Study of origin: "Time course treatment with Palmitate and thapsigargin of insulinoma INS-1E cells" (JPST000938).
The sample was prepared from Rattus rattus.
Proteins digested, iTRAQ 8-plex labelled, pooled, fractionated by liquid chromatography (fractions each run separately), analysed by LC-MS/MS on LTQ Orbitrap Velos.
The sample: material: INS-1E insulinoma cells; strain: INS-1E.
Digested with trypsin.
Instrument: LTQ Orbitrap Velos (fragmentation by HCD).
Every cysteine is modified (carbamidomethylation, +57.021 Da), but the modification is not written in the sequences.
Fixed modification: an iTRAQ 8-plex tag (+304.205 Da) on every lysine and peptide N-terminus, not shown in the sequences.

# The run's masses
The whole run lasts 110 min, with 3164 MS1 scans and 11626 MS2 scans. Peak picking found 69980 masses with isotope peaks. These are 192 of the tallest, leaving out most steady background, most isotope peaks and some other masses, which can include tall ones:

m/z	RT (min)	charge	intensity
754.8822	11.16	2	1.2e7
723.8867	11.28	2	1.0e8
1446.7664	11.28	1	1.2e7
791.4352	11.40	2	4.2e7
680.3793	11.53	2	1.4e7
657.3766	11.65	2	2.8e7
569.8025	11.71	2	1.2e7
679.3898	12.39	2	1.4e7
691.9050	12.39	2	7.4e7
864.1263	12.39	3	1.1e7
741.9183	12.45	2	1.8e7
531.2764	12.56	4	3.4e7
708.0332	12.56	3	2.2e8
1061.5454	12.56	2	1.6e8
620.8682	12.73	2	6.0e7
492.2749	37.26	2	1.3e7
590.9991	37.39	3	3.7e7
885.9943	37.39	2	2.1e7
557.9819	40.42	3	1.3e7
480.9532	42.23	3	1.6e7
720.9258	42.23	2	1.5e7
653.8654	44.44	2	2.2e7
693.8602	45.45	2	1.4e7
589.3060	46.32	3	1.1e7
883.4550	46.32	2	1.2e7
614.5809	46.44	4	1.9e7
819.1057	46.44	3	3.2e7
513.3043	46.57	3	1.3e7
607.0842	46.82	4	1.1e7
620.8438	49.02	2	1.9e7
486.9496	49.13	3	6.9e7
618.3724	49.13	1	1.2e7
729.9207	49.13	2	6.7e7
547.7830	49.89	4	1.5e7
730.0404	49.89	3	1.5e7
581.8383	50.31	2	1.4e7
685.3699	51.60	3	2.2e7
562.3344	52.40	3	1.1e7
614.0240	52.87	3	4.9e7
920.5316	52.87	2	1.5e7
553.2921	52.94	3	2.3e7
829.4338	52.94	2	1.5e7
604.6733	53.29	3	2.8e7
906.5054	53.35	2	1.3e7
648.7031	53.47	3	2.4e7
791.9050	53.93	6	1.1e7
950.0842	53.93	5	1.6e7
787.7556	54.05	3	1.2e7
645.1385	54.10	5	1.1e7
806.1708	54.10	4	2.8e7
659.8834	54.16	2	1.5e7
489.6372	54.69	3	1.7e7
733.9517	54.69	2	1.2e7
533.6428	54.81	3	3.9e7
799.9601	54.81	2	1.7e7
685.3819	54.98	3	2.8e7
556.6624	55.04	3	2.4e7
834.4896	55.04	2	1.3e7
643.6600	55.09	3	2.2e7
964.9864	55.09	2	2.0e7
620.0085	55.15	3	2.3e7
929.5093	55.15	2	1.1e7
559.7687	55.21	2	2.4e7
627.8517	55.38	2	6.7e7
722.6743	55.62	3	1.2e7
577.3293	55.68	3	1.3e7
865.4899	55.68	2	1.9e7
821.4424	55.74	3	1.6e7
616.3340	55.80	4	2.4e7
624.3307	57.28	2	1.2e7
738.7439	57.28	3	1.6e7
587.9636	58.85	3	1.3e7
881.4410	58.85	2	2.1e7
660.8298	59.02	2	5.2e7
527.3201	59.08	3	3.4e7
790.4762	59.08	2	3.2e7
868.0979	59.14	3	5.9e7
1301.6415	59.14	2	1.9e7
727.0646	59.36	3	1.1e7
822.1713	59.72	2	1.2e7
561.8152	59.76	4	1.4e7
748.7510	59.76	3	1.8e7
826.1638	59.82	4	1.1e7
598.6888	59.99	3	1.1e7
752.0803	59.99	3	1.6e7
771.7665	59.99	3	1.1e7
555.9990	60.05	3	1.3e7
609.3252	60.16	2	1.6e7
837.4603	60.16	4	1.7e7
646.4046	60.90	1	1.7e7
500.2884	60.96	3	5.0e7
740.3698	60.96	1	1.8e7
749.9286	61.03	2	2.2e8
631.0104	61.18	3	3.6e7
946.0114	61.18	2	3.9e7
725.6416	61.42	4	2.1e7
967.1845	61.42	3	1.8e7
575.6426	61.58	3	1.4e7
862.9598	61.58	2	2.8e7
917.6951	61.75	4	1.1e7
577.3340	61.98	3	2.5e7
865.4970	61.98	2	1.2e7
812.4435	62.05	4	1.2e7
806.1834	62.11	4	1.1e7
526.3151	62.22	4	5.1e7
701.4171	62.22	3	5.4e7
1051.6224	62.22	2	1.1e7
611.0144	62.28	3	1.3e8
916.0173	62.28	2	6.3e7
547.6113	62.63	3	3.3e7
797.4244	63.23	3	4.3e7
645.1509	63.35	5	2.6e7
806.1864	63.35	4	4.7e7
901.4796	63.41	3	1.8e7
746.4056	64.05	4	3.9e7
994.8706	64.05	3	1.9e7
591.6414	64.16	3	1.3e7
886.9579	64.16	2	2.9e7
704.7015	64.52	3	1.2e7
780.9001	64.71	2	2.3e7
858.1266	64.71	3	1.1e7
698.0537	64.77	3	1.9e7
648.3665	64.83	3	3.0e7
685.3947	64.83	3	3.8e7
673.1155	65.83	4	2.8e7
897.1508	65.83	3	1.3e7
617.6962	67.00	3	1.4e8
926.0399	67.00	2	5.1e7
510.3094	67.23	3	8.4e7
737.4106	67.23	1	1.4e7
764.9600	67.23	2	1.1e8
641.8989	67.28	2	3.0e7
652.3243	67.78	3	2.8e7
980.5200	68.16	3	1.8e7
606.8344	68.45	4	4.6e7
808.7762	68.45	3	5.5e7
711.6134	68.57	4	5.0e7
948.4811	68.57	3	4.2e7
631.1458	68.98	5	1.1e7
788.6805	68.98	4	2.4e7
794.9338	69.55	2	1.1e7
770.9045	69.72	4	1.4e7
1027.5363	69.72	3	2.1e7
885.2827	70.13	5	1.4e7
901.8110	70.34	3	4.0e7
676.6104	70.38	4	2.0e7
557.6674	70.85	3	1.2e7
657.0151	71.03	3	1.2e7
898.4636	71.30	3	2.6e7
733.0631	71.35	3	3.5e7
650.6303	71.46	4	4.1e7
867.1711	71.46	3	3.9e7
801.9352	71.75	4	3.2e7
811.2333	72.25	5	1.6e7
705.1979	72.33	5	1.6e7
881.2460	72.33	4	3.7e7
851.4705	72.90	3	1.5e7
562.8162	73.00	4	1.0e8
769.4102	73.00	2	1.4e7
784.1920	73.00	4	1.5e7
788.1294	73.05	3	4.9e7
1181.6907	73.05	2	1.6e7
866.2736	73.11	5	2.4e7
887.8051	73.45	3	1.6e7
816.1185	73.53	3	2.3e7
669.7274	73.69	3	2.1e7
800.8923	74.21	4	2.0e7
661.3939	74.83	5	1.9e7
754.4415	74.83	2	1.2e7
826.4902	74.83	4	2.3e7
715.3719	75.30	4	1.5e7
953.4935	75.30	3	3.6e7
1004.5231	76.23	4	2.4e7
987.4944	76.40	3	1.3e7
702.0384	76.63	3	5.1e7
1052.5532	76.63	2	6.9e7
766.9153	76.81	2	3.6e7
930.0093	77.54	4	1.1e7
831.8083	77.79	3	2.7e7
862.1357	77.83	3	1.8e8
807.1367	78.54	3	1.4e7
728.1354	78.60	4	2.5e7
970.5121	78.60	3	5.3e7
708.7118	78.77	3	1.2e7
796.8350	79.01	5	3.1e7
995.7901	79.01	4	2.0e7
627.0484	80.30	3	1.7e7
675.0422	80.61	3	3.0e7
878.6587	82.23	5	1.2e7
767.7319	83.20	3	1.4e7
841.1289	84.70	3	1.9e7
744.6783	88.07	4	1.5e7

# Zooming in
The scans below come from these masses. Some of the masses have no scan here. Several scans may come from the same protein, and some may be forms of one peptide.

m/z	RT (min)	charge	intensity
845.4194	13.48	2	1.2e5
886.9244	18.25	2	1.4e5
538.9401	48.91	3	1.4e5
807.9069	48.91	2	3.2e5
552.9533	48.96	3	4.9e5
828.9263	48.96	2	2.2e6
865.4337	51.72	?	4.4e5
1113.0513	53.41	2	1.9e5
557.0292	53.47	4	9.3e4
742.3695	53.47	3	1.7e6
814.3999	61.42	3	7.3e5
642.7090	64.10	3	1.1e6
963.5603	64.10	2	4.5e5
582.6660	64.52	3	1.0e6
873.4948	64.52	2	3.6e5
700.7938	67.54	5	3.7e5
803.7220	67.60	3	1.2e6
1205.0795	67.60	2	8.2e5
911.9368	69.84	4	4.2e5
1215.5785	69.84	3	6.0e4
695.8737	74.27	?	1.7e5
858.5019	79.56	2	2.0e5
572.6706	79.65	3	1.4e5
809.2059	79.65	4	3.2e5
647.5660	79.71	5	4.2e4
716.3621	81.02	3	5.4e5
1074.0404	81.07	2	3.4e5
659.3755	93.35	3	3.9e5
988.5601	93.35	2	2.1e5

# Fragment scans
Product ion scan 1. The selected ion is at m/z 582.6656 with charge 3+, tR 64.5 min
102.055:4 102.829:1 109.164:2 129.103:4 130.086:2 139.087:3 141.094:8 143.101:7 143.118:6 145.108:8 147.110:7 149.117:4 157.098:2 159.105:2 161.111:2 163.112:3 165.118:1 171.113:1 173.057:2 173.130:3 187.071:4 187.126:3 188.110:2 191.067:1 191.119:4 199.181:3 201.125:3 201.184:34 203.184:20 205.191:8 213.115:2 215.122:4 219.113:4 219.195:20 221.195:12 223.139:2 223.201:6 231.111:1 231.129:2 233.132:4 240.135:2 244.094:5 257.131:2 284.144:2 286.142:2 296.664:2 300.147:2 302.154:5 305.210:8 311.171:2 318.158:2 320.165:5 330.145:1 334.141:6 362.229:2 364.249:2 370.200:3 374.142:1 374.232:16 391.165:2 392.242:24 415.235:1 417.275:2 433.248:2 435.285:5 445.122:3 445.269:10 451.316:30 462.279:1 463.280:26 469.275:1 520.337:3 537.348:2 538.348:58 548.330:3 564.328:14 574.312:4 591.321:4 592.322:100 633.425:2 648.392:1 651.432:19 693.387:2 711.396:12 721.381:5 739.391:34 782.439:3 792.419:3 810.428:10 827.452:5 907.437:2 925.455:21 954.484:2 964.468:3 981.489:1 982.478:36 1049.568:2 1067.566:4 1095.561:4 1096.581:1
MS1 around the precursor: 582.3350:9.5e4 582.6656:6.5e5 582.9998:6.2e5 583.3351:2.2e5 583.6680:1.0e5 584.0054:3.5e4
Likeliest peptide: SAEFADGLLSK
Estimated confidence: 99%
Competing matches: -
Assignments: 102.06: imm(E); 143.12: int. GL-28; 171.11: int. GL; 173.06: int. DG; 173.13: int. LS-28; 187.07: int. AD; 191.12: int. FA-28; 201.13: int. LS; 219.11: int. FA; 244.09: int. ADG; 286.14: int. DGL; 305.21: cleaved tag; 334.14: int. FAD; 364.25: a1; 391.17: int. FADG; 392.24: b1; 435.29: a2; 445.27: b2-18; 451.32: y1; 463.28: b2; 520.34: y2-18; 538.35: y2; 564.33: a3; 574.31: b3-18; 592.32: b3; 633.43: y3-18; 651.43: y3; 711.40: a4; 721.38: b4-18; 739.39: b4; 782.44: a5; 792.42: b5-18; 810.43: b5; 907.44: b6-18; 925.46: b6; 954.48: a7; 964.47: b7-18; 982.48: b7; 1067.57: a8; 1095.56: b8; 1096.58: b8 M+1

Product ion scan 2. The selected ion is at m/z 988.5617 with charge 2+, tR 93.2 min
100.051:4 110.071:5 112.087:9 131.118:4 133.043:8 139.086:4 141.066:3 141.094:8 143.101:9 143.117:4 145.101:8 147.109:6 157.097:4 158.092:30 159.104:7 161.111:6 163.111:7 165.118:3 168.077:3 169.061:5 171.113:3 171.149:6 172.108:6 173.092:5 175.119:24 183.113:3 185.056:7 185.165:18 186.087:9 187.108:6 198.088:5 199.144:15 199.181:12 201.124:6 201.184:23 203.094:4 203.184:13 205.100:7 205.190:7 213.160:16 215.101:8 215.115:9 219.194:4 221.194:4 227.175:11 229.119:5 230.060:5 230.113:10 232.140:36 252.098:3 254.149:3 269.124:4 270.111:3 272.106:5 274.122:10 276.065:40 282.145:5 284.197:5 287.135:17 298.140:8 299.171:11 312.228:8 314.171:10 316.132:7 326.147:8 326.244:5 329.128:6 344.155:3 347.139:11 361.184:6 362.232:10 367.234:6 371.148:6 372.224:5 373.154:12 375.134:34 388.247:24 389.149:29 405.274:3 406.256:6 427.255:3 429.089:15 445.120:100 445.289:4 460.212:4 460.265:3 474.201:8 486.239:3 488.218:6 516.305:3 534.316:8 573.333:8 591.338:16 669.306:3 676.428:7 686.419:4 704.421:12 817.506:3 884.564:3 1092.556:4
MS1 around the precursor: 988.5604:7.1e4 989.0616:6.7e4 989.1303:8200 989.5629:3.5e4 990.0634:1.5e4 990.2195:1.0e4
Likeliest peptide: TQGLLCDVVILVEGR
Estimated confidence: 99%
Competing matches: -
Assignments: 112.09: imm(R-17); 133.04: imm(C(cam)); 158.09: y1-17; 175.12: y1; 215.12: y2-17; 232.14: y2; 344.16: y3-17; 361.18: y3; 406.26: b1; 516.31: b2-18; 534.32: b2; 573.33: y5; 591.34: b3; 676.43: a4; 686.42: y6; 704.42: b4; 817.51: b5; 884.56: y8; 1092.56: b7

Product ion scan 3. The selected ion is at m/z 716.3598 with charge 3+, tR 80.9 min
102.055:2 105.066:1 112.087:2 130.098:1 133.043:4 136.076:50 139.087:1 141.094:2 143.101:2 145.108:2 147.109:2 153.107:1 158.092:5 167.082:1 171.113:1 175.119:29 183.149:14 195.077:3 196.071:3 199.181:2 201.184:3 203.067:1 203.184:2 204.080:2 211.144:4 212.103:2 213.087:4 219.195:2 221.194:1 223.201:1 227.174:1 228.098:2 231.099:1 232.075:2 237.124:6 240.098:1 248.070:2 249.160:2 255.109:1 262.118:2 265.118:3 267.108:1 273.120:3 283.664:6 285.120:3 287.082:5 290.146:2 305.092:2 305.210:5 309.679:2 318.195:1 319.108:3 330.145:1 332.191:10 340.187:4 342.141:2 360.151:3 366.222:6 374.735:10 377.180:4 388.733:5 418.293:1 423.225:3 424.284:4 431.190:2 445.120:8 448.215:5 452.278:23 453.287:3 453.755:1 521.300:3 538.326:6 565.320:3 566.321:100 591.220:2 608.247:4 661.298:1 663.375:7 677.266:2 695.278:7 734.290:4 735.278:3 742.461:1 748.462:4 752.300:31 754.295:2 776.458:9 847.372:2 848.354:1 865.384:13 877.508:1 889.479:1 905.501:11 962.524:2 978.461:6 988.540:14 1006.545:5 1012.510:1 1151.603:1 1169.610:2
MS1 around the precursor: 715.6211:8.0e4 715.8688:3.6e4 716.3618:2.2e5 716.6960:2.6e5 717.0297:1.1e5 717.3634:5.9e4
Likeliest peptide: FNPIETYLLGSCASDR
Estimated confidence: 99%
Competing matches: -
Assignments: 102.06: imm(E); 112.09: imm(R-17); 133.04: imm(C(cam)); 136.08: imm(Y); 158.09: y1-17; 171.11: int. LG; 175.12: y1; 183.15: int. PI-28; 199.18: int. LL-28; 203.07: int. SD; 204.08: int. CA-28; 211.14: int. PI; 212.10: int. NP; 213.09: int. ET-18; 227.17: int. LL; 231.10: int. ET; 232.08: int. CA; 237.12: int. TY-28; 248.07: int. SC; 265.12: int. TY; 273.12: y2-17; 287.08: int. GSC-18; 290.15: y2; 305.09: int. GSC; 305.21: cleaved tag; 319.11: int. SCA; 340.19: int. PIE; 360.15: y3-17; 377.18: y3; 424.28: a1; 431.19: y4-17; 448.22: y4; 452.28: b1; 453.29: b1 M+1; 538.33: a2; 566.32: b2; 591.22: y5-17; 608.25: y5; 663.38: b3; 677.27: y6-18; 695.28: y6; 734.29: y7-18; 735.28: y7-17; 748.46: a4; 752.30: y7; 776.46: b4; 847.37: y8-18; 848.35: y8-17; 865.38: y8; 877.51: a5; 905.50: b5; 978.46: y9; 988.54: b6-18; 1006.55: b6; 1151.60: b7-18; 1169.61: b7

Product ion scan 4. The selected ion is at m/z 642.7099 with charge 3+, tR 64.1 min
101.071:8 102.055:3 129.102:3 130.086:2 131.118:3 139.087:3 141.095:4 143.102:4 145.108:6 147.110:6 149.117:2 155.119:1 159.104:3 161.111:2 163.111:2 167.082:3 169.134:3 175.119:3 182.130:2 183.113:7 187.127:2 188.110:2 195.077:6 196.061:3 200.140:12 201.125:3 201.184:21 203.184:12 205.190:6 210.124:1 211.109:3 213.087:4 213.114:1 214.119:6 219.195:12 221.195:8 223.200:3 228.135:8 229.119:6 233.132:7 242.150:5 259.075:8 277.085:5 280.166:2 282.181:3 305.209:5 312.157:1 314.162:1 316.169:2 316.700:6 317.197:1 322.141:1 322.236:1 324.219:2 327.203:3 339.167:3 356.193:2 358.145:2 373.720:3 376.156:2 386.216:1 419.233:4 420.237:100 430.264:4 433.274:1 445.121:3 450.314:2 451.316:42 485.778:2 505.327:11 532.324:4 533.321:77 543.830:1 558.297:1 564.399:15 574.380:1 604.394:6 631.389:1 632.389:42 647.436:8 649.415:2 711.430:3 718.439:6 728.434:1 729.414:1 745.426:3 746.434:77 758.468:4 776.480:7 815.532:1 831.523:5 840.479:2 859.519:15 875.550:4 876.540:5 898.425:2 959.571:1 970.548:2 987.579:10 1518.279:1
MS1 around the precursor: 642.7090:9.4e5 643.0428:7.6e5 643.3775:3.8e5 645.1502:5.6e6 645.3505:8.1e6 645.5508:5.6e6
Likeliest peptide: DIVNLQVEM[Oxidation]IK
Estimated confidence: 99%
Competing matches: -
Assignments: 101.07: imm(Q); 102.06: imm(E); 200.14: int. NL-28; 201.13: int. VE-28; 211.11: int. VE-18; 214.12: int. VN; 228.14: int. NL; 229.12: int. VE; 242.15: int. LQ; 259.08: int. EM[Oxidation]-18; 277.09: int. EM[Oxidation]; 305.21: cleaved tag; 327.20: int. IVN; 356.19: int. NLQ; 358.15: int. VEM[Oxidation]-18; 376.16: int. VEM[Oxidation]; 420.24: b1; 451.32: y1; 505.33: a2; 533.32: b2; 564.40: y2; 604.39: a3; 632.39: b3; 647.44: y3-64; 711.43: y3; 718.44: a4; 729.41: b4-17; 745.43: y10-17^2+; 746.43: b4; 776.48: y4-64; 831.52: a5; 840.48: y4; 859.52: b5; 875.55: y5-64; 959.57: a6; 970.55: b6-17; 987.58: b6

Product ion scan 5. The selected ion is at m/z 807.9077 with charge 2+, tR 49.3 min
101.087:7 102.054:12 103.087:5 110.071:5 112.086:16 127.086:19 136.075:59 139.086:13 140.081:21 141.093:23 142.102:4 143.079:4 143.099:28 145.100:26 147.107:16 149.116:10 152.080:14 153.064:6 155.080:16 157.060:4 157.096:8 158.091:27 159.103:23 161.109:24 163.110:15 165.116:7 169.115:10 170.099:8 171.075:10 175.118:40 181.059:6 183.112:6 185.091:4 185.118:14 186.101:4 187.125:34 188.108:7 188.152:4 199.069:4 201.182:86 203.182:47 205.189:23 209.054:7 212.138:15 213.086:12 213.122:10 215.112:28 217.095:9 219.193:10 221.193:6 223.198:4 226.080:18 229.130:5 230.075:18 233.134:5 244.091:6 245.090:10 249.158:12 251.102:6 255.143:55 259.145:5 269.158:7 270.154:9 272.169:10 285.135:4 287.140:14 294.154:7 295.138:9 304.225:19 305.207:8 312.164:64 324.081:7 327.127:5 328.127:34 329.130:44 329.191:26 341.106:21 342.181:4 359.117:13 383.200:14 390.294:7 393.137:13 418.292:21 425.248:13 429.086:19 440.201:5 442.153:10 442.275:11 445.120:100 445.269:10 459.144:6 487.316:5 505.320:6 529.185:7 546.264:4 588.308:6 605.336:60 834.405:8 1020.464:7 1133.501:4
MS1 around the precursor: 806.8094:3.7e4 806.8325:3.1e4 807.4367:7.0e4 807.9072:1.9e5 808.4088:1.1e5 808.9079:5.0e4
Likeliest peptide: ISM[Oxidation]ENDYLGPR
Estimated confidence: 99%
Competing matches: -
Assignments: 102.05: imm(E); 112.09: imm(R-17); 136.08: imm(Y); 158.09: y1-17; 175.12: y1; 255.14: y2-17; 272.17: y2; 305.21: cleaved tag; 312.16: y3-17; 329.19: y3; 341.11: int. END-18; 359.12: int. END; 390.29: a1; 393.14: int. NDY; 418.29: b1; 425.25: y4-17; 442.28: y4; 487.32: b2-18; 505.32: b2; 588.31: y5-17; 605.34: y5; 834.41: y7; 1133.50: y10-64

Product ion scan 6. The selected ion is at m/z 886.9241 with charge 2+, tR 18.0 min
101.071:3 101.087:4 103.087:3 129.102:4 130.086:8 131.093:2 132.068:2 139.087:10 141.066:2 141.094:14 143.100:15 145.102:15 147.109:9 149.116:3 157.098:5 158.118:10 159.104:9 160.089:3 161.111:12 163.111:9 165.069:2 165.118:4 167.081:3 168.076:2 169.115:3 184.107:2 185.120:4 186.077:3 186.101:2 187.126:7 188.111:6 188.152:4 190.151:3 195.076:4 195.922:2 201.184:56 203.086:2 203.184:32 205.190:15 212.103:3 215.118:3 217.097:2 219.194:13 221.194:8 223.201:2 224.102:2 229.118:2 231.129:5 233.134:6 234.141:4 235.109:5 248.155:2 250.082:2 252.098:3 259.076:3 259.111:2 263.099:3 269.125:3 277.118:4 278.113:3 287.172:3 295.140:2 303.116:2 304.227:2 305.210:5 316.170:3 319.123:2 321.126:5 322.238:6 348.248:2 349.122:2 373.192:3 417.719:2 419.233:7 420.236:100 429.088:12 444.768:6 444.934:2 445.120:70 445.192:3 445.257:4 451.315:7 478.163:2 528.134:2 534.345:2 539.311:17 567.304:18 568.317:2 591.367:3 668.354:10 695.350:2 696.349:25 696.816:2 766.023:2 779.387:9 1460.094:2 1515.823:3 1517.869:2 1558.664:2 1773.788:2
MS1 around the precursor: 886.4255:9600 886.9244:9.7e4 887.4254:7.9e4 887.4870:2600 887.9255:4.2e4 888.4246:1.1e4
Likeliest peptide: none found

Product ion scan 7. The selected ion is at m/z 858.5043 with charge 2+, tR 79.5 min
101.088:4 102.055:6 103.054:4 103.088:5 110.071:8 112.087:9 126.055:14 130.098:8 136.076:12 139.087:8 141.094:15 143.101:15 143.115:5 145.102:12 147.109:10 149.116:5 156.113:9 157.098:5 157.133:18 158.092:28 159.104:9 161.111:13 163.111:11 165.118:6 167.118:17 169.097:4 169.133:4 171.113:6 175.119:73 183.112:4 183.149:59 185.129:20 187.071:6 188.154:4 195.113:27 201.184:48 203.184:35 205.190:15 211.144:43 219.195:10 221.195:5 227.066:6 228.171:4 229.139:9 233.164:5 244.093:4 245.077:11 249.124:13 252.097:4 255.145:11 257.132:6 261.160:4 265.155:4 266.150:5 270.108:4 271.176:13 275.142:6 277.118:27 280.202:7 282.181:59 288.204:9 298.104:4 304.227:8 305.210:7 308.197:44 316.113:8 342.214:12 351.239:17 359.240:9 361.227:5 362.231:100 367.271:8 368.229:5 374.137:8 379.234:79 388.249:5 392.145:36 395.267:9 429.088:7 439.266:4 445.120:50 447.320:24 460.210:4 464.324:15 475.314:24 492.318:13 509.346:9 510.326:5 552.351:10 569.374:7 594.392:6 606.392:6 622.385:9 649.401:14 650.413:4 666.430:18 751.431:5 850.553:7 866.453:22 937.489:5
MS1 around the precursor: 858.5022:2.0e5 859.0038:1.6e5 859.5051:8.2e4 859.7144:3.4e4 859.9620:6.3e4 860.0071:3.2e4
Likeliest peptide: GLFEDALPPIALR
Estimated confidence: 99%
Competing matches: -
Assignments: 102.06: imm(E); 112.09: imm(R-17); 158.09: y1-17; 175.12: y1; 271.18: y2-17; 282.18: int. ALP; 288.20: y2; 298.10: int. EDA-18; 305.21: cleaved tag; 308.20: int. LPP; 316.11: int. EDA; 342.21: y3-17; 359.24: y3; 362.23: b1; 374.14: int. FED-18; 379.23: int. ALPP; 392.15: int. FED; 395.27: int. PIAL; 447.32: a2; 475.31: b2; 492.32: int. PPIAL; 552.35: y5-17; 569.37: y5; 594.39: a3; 622.39: b3; 649.40: y6-17; 650.41: y6-17 M+1; 666.43: y6; 751.43: b4; 850.55: y8; 866.45: b5; 937.49: b6

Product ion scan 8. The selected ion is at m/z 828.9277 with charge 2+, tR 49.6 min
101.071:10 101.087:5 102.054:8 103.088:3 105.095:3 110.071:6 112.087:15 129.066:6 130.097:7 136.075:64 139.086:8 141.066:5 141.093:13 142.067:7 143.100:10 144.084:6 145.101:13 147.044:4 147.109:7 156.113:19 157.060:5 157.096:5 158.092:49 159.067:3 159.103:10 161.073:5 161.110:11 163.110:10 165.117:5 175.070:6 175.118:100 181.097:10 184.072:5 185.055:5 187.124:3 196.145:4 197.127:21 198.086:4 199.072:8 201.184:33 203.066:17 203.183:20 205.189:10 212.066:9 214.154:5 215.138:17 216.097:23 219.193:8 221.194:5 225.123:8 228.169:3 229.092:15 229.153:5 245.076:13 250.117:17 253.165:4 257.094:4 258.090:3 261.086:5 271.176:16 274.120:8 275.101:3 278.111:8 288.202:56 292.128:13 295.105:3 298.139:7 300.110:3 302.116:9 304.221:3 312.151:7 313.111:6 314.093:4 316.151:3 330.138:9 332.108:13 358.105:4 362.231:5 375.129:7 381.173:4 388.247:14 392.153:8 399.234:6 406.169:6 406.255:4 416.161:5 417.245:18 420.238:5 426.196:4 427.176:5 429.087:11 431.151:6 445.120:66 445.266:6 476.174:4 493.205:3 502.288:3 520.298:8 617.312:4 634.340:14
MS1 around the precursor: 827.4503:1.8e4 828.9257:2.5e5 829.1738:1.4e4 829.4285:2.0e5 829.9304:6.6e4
Likeliest peptide: TNNYQLSDELR
Estimated confidence: 99%
Competing matches: -
Assignments: 101.07: imm(Q); 102.05: imm(E); 112.09: imm(R-17); 136.08: imm(Y); 158.09: y1-17; 175.12: y1; 271.18: y2-17; 288.20: y2; 298.14: int. LSD-18; 314.09: int. SDE-18; 316.15: int. LSD; 332.11: int. SDE; 392.15: int. NNY; 399.23: y3-18; 406.17: int. NYQ; 406.26: b1; 417.25: y3; 502.29: b2-18; 520.30: b2; 617.31: b3-17; 634.34: b3

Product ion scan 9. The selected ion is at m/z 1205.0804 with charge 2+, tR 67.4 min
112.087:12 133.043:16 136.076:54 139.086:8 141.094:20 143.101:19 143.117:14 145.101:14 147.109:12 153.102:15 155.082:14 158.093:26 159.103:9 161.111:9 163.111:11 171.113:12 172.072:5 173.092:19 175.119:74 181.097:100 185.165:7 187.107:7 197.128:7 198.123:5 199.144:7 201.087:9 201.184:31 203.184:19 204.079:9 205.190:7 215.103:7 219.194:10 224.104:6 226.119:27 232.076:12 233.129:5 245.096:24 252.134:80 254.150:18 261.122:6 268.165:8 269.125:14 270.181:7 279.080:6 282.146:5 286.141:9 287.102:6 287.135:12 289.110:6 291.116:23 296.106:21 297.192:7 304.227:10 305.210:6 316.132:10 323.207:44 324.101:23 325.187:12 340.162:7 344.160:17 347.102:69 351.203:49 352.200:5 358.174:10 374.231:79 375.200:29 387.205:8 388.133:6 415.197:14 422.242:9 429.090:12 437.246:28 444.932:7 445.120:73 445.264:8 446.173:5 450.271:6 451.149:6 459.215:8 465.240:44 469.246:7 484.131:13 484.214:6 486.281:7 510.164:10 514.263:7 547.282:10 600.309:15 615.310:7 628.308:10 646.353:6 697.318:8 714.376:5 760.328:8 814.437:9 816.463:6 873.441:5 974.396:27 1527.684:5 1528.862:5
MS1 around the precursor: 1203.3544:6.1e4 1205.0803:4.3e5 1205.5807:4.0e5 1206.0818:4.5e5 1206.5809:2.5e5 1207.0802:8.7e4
Likeliest peptide: CYCADVIYPM[Oxidation]AVVATAER
Estimated confidence: 90%
Competing matches: -
Assignments: 112.09: imm(R-17); 133.04: imm(C(cam)); 136.08: imm(Y); 158.09: y1-17; 175.12: y1; 270.18: int. AVV; 286.14: int. ADV; 287.14: y2-17; 305.21: cleaved tag; 316.13: int. PM[Oxidation]A; 347.10: int. CAD; 358.17: y3-17; 375.20: y3; 415.20: int. PM[Oxidation]AV; 437.25: a1; 446.17: int. CADV; 459.22: y4-17; 465.24: b1; 510.16: int. YCAD; 514.26: int. PM[Oxidation]AVV; 547.28: y5; 600.31: a2; 628.31: b2; 646.35: y6; 816.46: y8; 974.40: b5

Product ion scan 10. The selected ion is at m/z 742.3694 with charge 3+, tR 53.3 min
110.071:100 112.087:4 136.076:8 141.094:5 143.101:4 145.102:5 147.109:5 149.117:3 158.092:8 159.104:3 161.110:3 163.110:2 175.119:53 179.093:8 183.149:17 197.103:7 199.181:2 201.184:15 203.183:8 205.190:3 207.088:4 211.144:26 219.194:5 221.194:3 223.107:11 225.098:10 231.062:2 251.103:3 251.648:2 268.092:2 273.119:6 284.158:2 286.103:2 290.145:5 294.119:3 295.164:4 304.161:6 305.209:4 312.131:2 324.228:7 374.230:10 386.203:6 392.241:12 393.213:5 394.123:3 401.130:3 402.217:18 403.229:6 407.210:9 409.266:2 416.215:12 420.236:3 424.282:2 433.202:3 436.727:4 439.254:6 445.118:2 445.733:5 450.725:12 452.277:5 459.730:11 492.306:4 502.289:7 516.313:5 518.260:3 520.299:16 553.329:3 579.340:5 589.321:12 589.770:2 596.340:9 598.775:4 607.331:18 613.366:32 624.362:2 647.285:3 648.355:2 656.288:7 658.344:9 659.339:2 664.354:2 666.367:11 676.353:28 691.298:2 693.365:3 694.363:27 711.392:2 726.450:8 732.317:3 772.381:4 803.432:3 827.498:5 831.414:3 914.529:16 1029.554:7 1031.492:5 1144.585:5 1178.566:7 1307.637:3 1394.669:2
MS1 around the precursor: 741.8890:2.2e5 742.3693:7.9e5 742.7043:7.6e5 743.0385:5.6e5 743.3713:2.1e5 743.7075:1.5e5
Likeliest peptide: SQSSHSYDDSTLPLIDR
Estimated confidence: 99%
Competing matches: -
Assignments: 110.07: imm(H); 112.09: imm(R-17); 136.08: imm(Y); 158.09: y1-17; 175.12: y1; 183.15: int. LP-28; 197.10: int. SH-28; 207.09: int. SH-18; 211.14: int. LP; 223.11: int. SY-28; 225.10: int. SH; 231.06: int. DD; 251.10: int. SY; 273.12: y2-17; 290.15: y2; 294.12: int. SSH-18; 305.21: cleaved tag; 312.13: int. SSH; 324.23: int. LPL; 386.20: y3-17; 392.24: b1; 394.12: int. YDD; 403.23: y3; 407.21: b5-18^2+; 416.22: b5^2+; 439.25: int. PLID; 450.73: b6-18^2+; 459.73: b6^2+; 492.31: a2; 502.29: b2-18; 516.31: y4; 520.30: b2; 579.34: a3; 589.32: b3-18; 589.77: b8-18^2+; 596.34: y5-17; 598.78: b8^2+; 607.33: b3; 613.37: y5; 647.29: b9-18^2+; 656.29: b9^2+; 666.37: a4; 676.35: b4-18; 691.30: b10-17^2+; 694.36: b4; 726.45: y6; 803.43: a5; 827.50: y7; 831.41: b5; 914.53: y8; 1029.55: y9; 1144.59: y10; 1307.64: y11; 1394.67: y12

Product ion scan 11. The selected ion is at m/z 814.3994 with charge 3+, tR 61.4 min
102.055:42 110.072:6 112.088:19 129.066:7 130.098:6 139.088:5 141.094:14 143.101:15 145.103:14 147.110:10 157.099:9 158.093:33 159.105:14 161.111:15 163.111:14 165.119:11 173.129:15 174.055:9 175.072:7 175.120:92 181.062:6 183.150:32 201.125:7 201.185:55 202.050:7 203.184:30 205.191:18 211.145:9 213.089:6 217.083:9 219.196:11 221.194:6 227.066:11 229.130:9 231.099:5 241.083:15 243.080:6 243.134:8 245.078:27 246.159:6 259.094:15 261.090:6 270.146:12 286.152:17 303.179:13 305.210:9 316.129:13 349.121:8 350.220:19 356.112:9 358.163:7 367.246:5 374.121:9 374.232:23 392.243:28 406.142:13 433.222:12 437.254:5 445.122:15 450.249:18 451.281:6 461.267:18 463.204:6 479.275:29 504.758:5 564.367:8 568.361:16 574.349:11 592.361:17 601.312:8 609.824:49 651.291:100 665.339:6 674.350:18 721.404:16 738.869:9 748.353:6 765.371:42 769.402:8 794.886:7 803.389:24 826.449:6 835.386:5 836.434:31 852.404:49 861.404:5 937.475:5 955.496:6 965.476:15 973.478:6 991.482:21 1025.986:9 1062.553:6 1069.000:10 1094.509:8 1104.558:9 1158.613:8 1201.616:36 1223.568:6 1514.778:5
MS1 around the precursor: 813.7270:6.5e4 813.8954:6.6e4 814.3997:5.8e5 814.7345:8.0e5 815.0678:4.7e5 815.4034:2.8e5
Likeliest peptide: SSLEDEEEPIRSPW[Dioxidation]FGAR
Estimated confidence: 90%
Competing matches: -
Assignments: 102.06: imm(E); 112.09: imm(R-17); 129.07: int. GA; 158.09: y1-17; 173.13: int. SL-28; 175.12: y1; 183.15: int. PI-28; 201.13: int. SL; 211.15: int. PI; 217.08: int. ED-28; 227.07: int. ED-18; 229.13: y2-17; 231.10: int. EE-28; 241.08: int. EE-18; 243.13: int. LE; 245.08: int. ED; 246.16: y2; 259.09: int. EE; 286.15: y3-17; 303.18: y3; 305.21: cleaved tag; 316.13: int. PW[Dioxidation]; 356.11: int. EDE-18; 358.16: int. LED; 367.25: int. PIR; 374.12: int. EDE; 392.24: b1; 433.22: y4-17; 450.25: y4; 451.28: a2; 461.27: b2-18; 463.20: int. PW[Dioxidation]F; 479.28: b2; 504.76: y8^2+; 564.37: a3; 574.35: b3-18; 592.36: b3; 601.31: y10-17^2+; 609.82: y10^2+; 651.29: y5-17; 665.34: y11-18^2+; 674.35: y11^2+; 721.40: b4; 738.87: y12^2+; 748.35: y6-17; 765.37: y6; 769.40: int. PIRSPW[Dioxidation]; 794.89: y13-17^2+; 803.39: y13^2+; 835.39: y7-17; 836.43: b5; 852.40: y7; 937.48: a6; 965.48: b6; 991.48: y8-17; 1094.51: b7; 1104.56: y9-17; 1201.62: y10-17; 1223.57: b8

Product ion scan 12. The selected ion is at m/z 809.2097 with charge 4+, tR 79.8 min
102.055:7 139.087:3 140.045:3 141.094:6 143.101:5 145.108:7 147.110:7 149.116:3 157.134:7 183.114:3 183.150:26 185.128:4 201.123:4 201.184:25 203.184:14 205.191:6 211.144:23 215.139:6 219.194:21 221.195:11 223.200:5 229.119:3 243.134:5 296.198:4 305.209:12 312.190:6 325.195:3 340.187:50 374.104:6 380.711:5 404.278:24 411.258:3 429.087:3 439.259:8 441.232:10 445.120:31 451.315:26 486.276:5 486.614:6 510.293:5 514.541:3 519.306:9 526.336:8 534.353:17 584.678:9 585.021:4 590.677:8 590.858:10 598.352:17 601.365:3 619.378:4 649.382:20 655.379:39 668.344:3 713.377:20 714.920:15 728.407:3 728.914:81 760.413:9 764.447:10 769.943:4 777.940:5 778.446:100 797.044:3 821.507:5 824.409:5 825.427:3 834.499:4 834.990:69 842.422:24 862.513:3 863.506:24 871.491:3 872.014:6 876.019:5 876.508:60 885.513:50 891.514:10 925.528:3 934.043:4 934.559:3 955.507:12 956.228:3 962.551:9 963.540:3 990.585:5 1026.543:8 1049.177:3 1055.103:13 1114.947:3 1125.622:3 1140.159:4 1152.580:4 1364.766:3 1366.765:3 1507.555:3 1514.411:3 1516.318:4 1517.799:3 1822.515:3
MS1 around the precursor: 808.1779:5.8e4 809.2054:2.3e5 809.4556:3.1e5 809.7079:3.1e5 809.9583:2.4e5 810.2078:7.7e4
Likeliest peptide: VSQKEEFVLTPIEVAIEDM[Oxidation]K
Estimated confidence: 99%
Competing matches: -
Assignments: 102.06: imm(E); 157.13: int. AI-28; 183.15: int. PI-28; 185.13: int. AI; 201.12: int. EV-28; 211.14: int. PI; 215.14: int. LT; 229.12: int. EV; 243.13: int. IE; 305.21: cleaved tag; 312.19: int. LTP; 340.19: int. PIE; 404.28: b1; 411.26: int. VLTP; 439.26: int. PIEV; 441.23: int. TPIE; 451.32: y1; 510.29: int. PIEVA; 526.34: b4^2+; 534.35: y2-64; 590.86: b5^2+; 598.35: y2; 601.37: b3-18; 619.38: b3; 649.38: y3-64; 655.38: b6^2+; 713.38: y3; 728.91: b7^2+; 769.94: b8-17^2+; 778.45: b8^2+; 824.41: y4-18; 834.99: b9^2+; 842.42: y4; 876.51: b10-18^2+; 885.51: b10^2+; 891.51: y5-64; 925.53: b11-17^2+; 934.04: b11^2+; 934.56: b11^2+ M+1; 955.51: y5; 962.55: y6-64; 963.54: y6-64 M+1; 990.59: b12^2+; 1026.54: y6; 1055.10: b13^2+; 1125.62: y7; 1140.16: b15^2+

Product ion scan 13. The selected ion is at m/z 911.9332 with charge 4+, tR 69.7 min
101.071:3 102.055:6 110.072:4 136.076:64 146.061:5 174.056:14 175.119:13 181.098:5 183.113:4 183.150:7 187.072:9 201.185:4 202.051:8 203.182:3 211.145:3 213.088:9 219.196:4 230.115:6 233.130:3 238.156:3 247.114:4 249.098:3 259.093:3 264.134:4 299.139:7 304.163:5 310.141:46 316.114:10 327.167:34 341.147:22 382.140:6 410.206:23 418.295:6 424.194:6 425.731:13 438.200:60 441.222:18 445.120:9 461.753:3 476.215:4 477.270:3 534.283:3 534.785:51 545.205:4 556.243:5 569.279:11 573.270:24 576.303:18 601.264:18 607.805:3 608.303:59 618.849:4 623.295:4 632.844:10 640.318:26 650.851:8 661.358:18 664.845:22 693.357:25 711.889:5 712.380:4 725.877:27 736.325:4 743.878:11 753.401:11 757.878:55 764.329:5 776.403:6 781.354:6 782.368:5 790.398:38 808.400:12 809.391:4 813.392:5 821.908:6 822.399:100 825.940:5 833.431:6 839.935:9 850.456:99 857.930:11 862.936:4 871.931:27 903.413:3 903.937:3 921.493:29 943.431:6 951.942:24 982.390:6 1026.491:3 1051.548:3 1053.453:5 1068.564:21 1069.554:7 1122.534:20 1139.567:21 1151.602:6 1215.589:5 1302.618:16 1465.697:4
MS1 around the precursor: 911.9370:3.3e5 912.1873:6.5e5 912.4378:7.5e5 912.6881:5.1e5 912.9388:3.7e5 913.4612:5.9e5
Likeliest peptide: LRSYEDM[Oxidation]IGEEVPPDQYYW[Dioxidation]APLAQHER
Estimated confidence: 90%
Competing matches: -
Assignments: 101.07: imm(Q); 102.06: imm(E); 110.07: imm(H); 136.08: imm(Y); 175.12: y1; 183.15: int. PL-28; 187.07: int. GE; 211.15: int. PL; 213.09: int. PD; 259.09: int. EE; 304.16: y2; 310.14: int. PPD; 316.11: int. GEE; 341.15: int. PDQ; 382.14: int. YW[Dioxidation]; 418.30: b1; 424.19: y3-17; 425.73: y7^2+; 438.20: int. PPDQ; 441.22: y3; 477.27: b5^2+; 534.79: b6^2+; 545.21: int. YYW[Dioxidation]; 569.28: y4; 601.26: int. PPDQY; 608.30: b7^2+; 623.30: y5-17; 640.32: y5; 664.85: b8^2+; 693.36: b9^2+; 753.40: y6; 757.88: b10^2+; 764.33: int. PPDQYY; 813.39: b11-18^2+; 822.40: b11^2+; 833.43: y7-17; 850.46: y7; 862.94: b12-18^2+; 871.93: b12^2+; 903.41: y14^2+; 921.49: y8; 943.43: y15-17^2+; 951.94: y15^2+; 1026.49: b15^2+; 1051.55: b6-17; 1068.56: b6; 1069.55: b6 M+1; 1122.53: y9-17; 1139.57: y9; 1151.60: b7-64; 1215.59: b7; 1302.62: y10; 1465.70: y11

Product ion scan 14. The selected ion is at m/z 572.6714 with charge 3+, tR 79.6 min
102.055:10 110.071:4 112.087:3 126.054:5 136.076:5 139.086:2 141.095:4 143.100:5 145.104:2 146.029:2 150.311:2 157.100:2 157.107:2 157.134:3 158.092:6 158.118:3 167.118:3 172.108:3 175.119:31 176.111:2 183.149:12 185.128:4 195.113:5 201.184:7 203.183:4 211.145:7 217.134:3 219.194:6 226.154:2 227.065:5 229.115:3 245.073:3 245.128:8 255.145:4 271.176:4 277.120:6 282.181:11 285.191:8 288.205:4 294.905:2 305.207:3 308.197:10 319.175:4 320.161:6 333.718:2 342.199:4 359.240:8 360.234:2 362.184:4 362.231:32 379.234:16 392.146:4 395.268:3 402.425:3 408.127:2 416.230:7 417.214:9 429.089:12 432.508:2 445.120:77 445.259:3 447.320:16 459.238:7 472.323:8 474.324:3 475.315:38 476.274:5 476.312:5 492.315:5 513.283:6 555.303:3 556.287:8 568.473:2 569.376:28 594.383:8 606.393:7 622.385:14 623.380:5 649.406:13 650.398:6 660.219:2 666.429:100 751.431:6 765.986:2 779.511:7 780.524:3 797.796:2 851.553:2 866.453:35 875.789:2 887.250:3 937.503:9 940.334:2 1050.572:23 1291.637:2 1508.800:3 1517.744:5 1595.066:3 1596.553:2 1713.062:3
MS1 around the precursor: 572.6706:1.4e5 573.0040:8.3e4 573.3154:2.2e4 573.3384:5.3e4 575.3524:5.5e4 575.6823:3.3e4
Same neutral mass as scan 7, in a different charge state and at about the same time. Shared peaks include scan 7's b4, b5, b6, y1, y2, y3, y5 and y6.
Likeliest peptide: GLFEDALPPIALR
Estimated confidence: 99%
Competing matches: -
Assignments: 102.06: imm(E); 112.09: imm(R-17); 157.11: y1-18; 157.13: int. AL-28; 158.09: y1-17; 167.12: int. PP-28; 175.12: y1; 183.15: int. LP-28; 185.13: int. AL; 195.11: int. PP; 211.15: int. LP; 227.07: int. ED-18; 245.07: int. ED; 271.18: y2-17; 277.12: int. FE; 282.18: int. ALP; 285.19: y5^2+; 288.21: y2; 305.21: cleaved tag; 308.20: int. LPP; 333.72: y6^2+; 359.24: y3; 362.23: b1; 379.23: int. ALPP; 392.15: int. FED; 395.27: int. PIAL; 447.32: a2; 472.32: y4; 475.32: b2; 476.31: b2 M+1; 492.32: int. PPIAL; 569.38: y5; 594.38: a3; 622.39: b3; 623.38: b3 M+1; 649.41: y6-17; 650.40: y6-17 M+1; 666.43: y6; 751.43: b4; 779.51: y7; 780.52: y7 M+1; 866.45: b5; 937.50: b6; 1050.57: b7

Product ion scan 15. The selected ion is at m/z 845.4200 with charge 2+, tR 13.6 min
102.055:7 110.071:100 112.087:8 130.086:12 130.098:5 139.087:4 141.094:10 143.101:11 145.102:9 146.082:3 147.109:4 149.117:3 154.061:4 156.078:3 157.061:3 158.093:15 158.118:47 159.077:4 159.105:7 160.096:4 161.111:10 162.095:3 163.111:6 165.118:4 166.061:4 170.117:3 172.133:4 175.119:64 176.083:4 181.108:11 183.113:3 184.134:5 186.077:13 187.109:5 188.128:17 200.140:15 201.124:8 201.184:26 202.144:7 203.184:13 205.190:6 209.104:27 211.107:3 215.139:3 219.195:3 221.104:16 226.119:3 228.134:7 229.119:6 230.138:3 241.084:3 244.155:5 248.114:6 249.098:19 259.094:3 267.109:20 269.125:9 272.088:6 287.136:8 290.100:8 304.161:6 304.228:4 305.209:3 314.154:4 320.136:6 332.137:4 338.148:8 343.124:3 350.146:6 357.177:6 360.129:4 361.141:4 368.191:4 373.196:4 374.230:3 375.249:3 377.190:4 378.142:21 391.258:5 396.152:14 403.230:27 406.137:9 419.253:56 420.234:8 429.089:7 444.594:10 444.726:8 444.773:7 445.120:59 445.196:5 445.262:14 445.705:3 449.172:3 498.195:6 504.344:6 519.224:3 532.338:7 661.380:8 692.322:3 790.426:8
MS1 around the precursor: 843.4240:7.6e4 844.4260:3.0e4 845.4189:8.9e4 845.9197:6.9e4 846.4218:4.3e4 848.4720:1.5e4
Likeliest peptide: NIEEHASSDVER
Estimated confidence: 99%
Competing matches: -
Assignments: 102.06: imm(E); 110.07: imm(H); 112.09: imm(R-17); 158.09: y1-17; 175.12: y1; 272.09: int. SSD-18; 287.14: y2-17; 290.10: int. SSD; 304.16: y2; 305.21: cleaved tag; 338.15: y6-17^2+; 361.14: int. ASSD; 378.14: int. EEH-18; 391.26: a1; 396.15: int. EEH; 403.23: y3; 419.25: b1; 504.34: a2; 532.34: b2; 661.38: b3; 692.32: y6; 790.43: b4

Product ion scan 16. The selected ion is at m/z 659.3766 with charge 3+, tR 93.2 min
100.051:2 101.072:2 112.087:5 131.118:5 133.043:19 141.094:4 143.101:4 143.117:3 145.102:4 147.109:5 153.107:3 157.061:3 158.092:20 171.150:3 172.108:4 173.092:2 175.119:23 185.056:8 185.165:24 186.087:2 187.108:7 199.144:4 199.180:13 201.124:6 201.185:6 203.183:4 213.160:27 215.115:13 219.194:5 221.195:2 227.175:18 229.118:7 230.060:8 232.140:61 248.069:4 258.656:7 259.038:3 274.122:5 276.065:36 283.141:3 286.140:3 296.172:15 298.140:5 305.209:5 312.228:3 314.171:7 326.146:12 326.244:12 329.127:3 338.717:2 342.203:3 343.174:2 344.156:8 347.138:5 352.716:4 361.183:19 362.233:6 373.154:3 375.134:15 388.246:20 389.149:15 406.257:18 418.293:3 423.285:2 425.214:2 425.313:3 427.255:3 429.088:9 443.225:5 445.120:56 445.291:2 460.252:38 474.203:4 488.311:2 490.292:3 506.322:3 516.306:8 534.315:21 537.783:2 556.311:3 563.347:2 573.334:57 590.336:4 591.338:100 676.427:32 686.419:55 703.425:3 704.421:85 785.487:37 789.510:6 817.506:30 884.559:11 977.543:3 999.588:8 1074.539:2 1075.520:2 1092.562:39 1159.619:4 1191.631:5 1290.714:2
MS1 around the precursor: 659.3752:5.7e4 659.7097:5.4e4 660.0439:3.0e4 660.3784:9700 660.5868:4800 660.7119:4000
The same neutral mass as scan 2, at another charge and at about the same time. Recurring here: scan 2's b5, b7, y1, y2, y3, y5, y6 and y8.
Likeliest peptide: TQGLLCDVVILVEGR
Estimated confidence: 99%
Competing matches: -
Assignments: 101.07: imm(Q); 112.09: imm(R-17); 133.04: imm(C(cam)); 158.09: y1-17; 171.15: int. VV-28; 175.12: y1; 185.17: int. VI-28; 186.09: int. QG; 199.14: int. VV; 199.18: int. LL-28; 201.12: int. VE-28; 213.16: int. VI; 215.12: y2-17; 227.18: int. LL; 229.12: int. VE; 232.14: y2; 248.07: int. CD-28; 274.12: int. LC; 276.07: int. CD; 286.14: int. VEG; 305.21: cleaved tag; 312.23: int. VVI; 314.17: int. DVV; 326.24: int. VIL; 342.20: int. LVE; 343.17: y3-18; 344.16: y3-17; 361.18: y3; 375.13: int. CDV; 389.15: int. LCD; 406.26: b1; 425.31: int. VVIL; 427.26: int. DVVI; 443.23: y4-17; 460.25: y4; 474.20: int. CDVV; 506.32: a2; 516.31: b2-18; 534.32: b2; 556.31: y5-17; 563.35: a3; 573.33: y5; 591.34: b3; 676.43: a4; 686.42: y6; 704.42: b4; 785.49: y7; 789.51: a5; 817.51: b5; 884.56: y8; 977.54: b6; 999.59: y9; 1074.54: b7-18; 1075.52: b7-17; 1092.56: b7; 1159.62: y10; 1191.63: b8; 1290.71: b9

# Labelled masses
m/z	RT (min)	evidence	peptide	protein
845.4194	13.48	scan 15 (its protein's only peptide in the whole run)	NIEEHASSDVER	Rab8b (rests on one peptide)
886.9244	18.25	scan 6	unassigned	-
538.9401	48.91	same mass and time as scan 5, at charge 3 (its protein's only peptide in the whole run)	ISM[Oxidation]ENDYLGPR	Jmy (rests on one peptide)
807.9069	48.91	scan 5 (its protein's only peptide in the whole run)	ISM[Oxidation]ENDYLGPR	Jmy (rests on one peptide)
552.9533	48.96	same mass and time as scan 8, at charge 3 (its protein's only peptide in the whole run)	TNNYQLSDELR	Gripap1 (rests on one peptide)
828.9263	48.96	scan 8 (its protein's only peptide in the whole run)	TNNYQLSDELR	Gripap1 (rests on one peptide)
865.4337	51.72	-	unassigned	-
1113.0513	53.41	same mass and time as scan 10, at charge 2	SQSSHSYDDSTLPLIDR	Ctnnd1
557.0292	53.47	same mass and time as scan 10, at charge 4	SQSSHSYDDSTLPLIDR	Ctnnd1
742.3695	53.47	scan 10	SQSSHSYDDSTLPLIDR	Ctnnd1
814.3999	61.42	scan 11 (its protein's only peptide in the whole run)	SSLEDEEEPIRSPW[Dioxidation]FGAR	Gprasp1 (rests on one peptide)
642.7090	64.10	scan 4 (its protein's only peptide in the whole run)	DIVNLQVEM[Oxidation]IK	Nedd1 (rests on one peptide)
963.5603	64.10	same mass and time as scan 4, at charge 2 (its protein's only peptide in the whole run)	DIVNLQVEM[Oxidation]IK	Nedd1 (rests on one peptide)
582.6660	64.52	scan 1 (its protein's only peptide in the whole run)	SAEFADGLLSK	Lcorl (rests on one peptide)
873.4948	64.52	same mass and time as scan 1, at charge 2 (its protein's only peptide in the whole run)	SAEFADGLLSK	Lcorl (rests on one peptide)
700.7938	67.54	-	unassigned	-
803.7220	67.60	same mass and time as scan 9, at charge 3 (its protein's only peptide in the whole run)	CYCADVIYPM[Oxidation]AVVATAER	Rae1 (rests on one peptide)
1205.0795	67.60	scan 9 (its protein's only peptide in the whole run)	CYCADVIYPM[Oxidation]AVVATAER	Rae1 (rests on one peptide)
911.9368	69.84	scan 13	LRSYEDM[Oxidation]IGEEVPPDQYYW[Dioxidation]APLAQHER	Ctnnd1
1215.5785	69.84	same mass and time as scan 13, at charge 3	LRSYEDM[Oxidation]IGEEVPPDQYYW[Dioxidation]APLAQHER	Ctnnd1
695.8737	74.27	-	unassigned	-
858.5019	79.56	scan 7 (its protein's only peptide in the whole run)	GLFEDALPPIALR	Serine/threonine kinase 19 (A0A8I6AJX3) (rests on one peptide)
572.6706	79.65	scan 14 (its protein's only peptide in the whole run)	GLFEDALPPIALR	Serine/threonine kinase 19 (A0A8I6AJX3) (rests on one peptide)
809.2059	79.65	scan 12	VSQKEEFVLTPIEVAIEDM[Oxidation]K	Dock8
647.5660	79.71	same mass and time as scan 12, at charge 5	VSQKEEFVLTPIEVAIEDM[Oxidation]K	Dock8
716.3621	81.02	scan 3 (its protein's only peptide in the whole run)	FNPIETYLLGSCASDR	Dcaf13 (rests on one peptide)
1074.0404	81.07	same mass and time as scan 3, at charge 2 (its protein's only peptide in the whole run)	FNPIETYLLGSCASDR	Dcaf13 (rests on one peptide)
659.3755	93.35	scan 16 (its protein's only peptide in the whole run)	TQGLLCDVVILVEGR	Zbtb7a (rests on one peptide)
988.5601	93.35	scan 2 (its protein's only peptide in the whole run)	TQGLLCDVVILVEGR	Zbtb7a (rests on one peptide)

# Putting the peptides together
- Scans 10 and 13: 2 peptides of Catenin delta 1 (Ctnnd1, A0ABK0LIE1, Rattus norvegicus). These scans cover residues 318-344 and 859-875 of its 967 residues.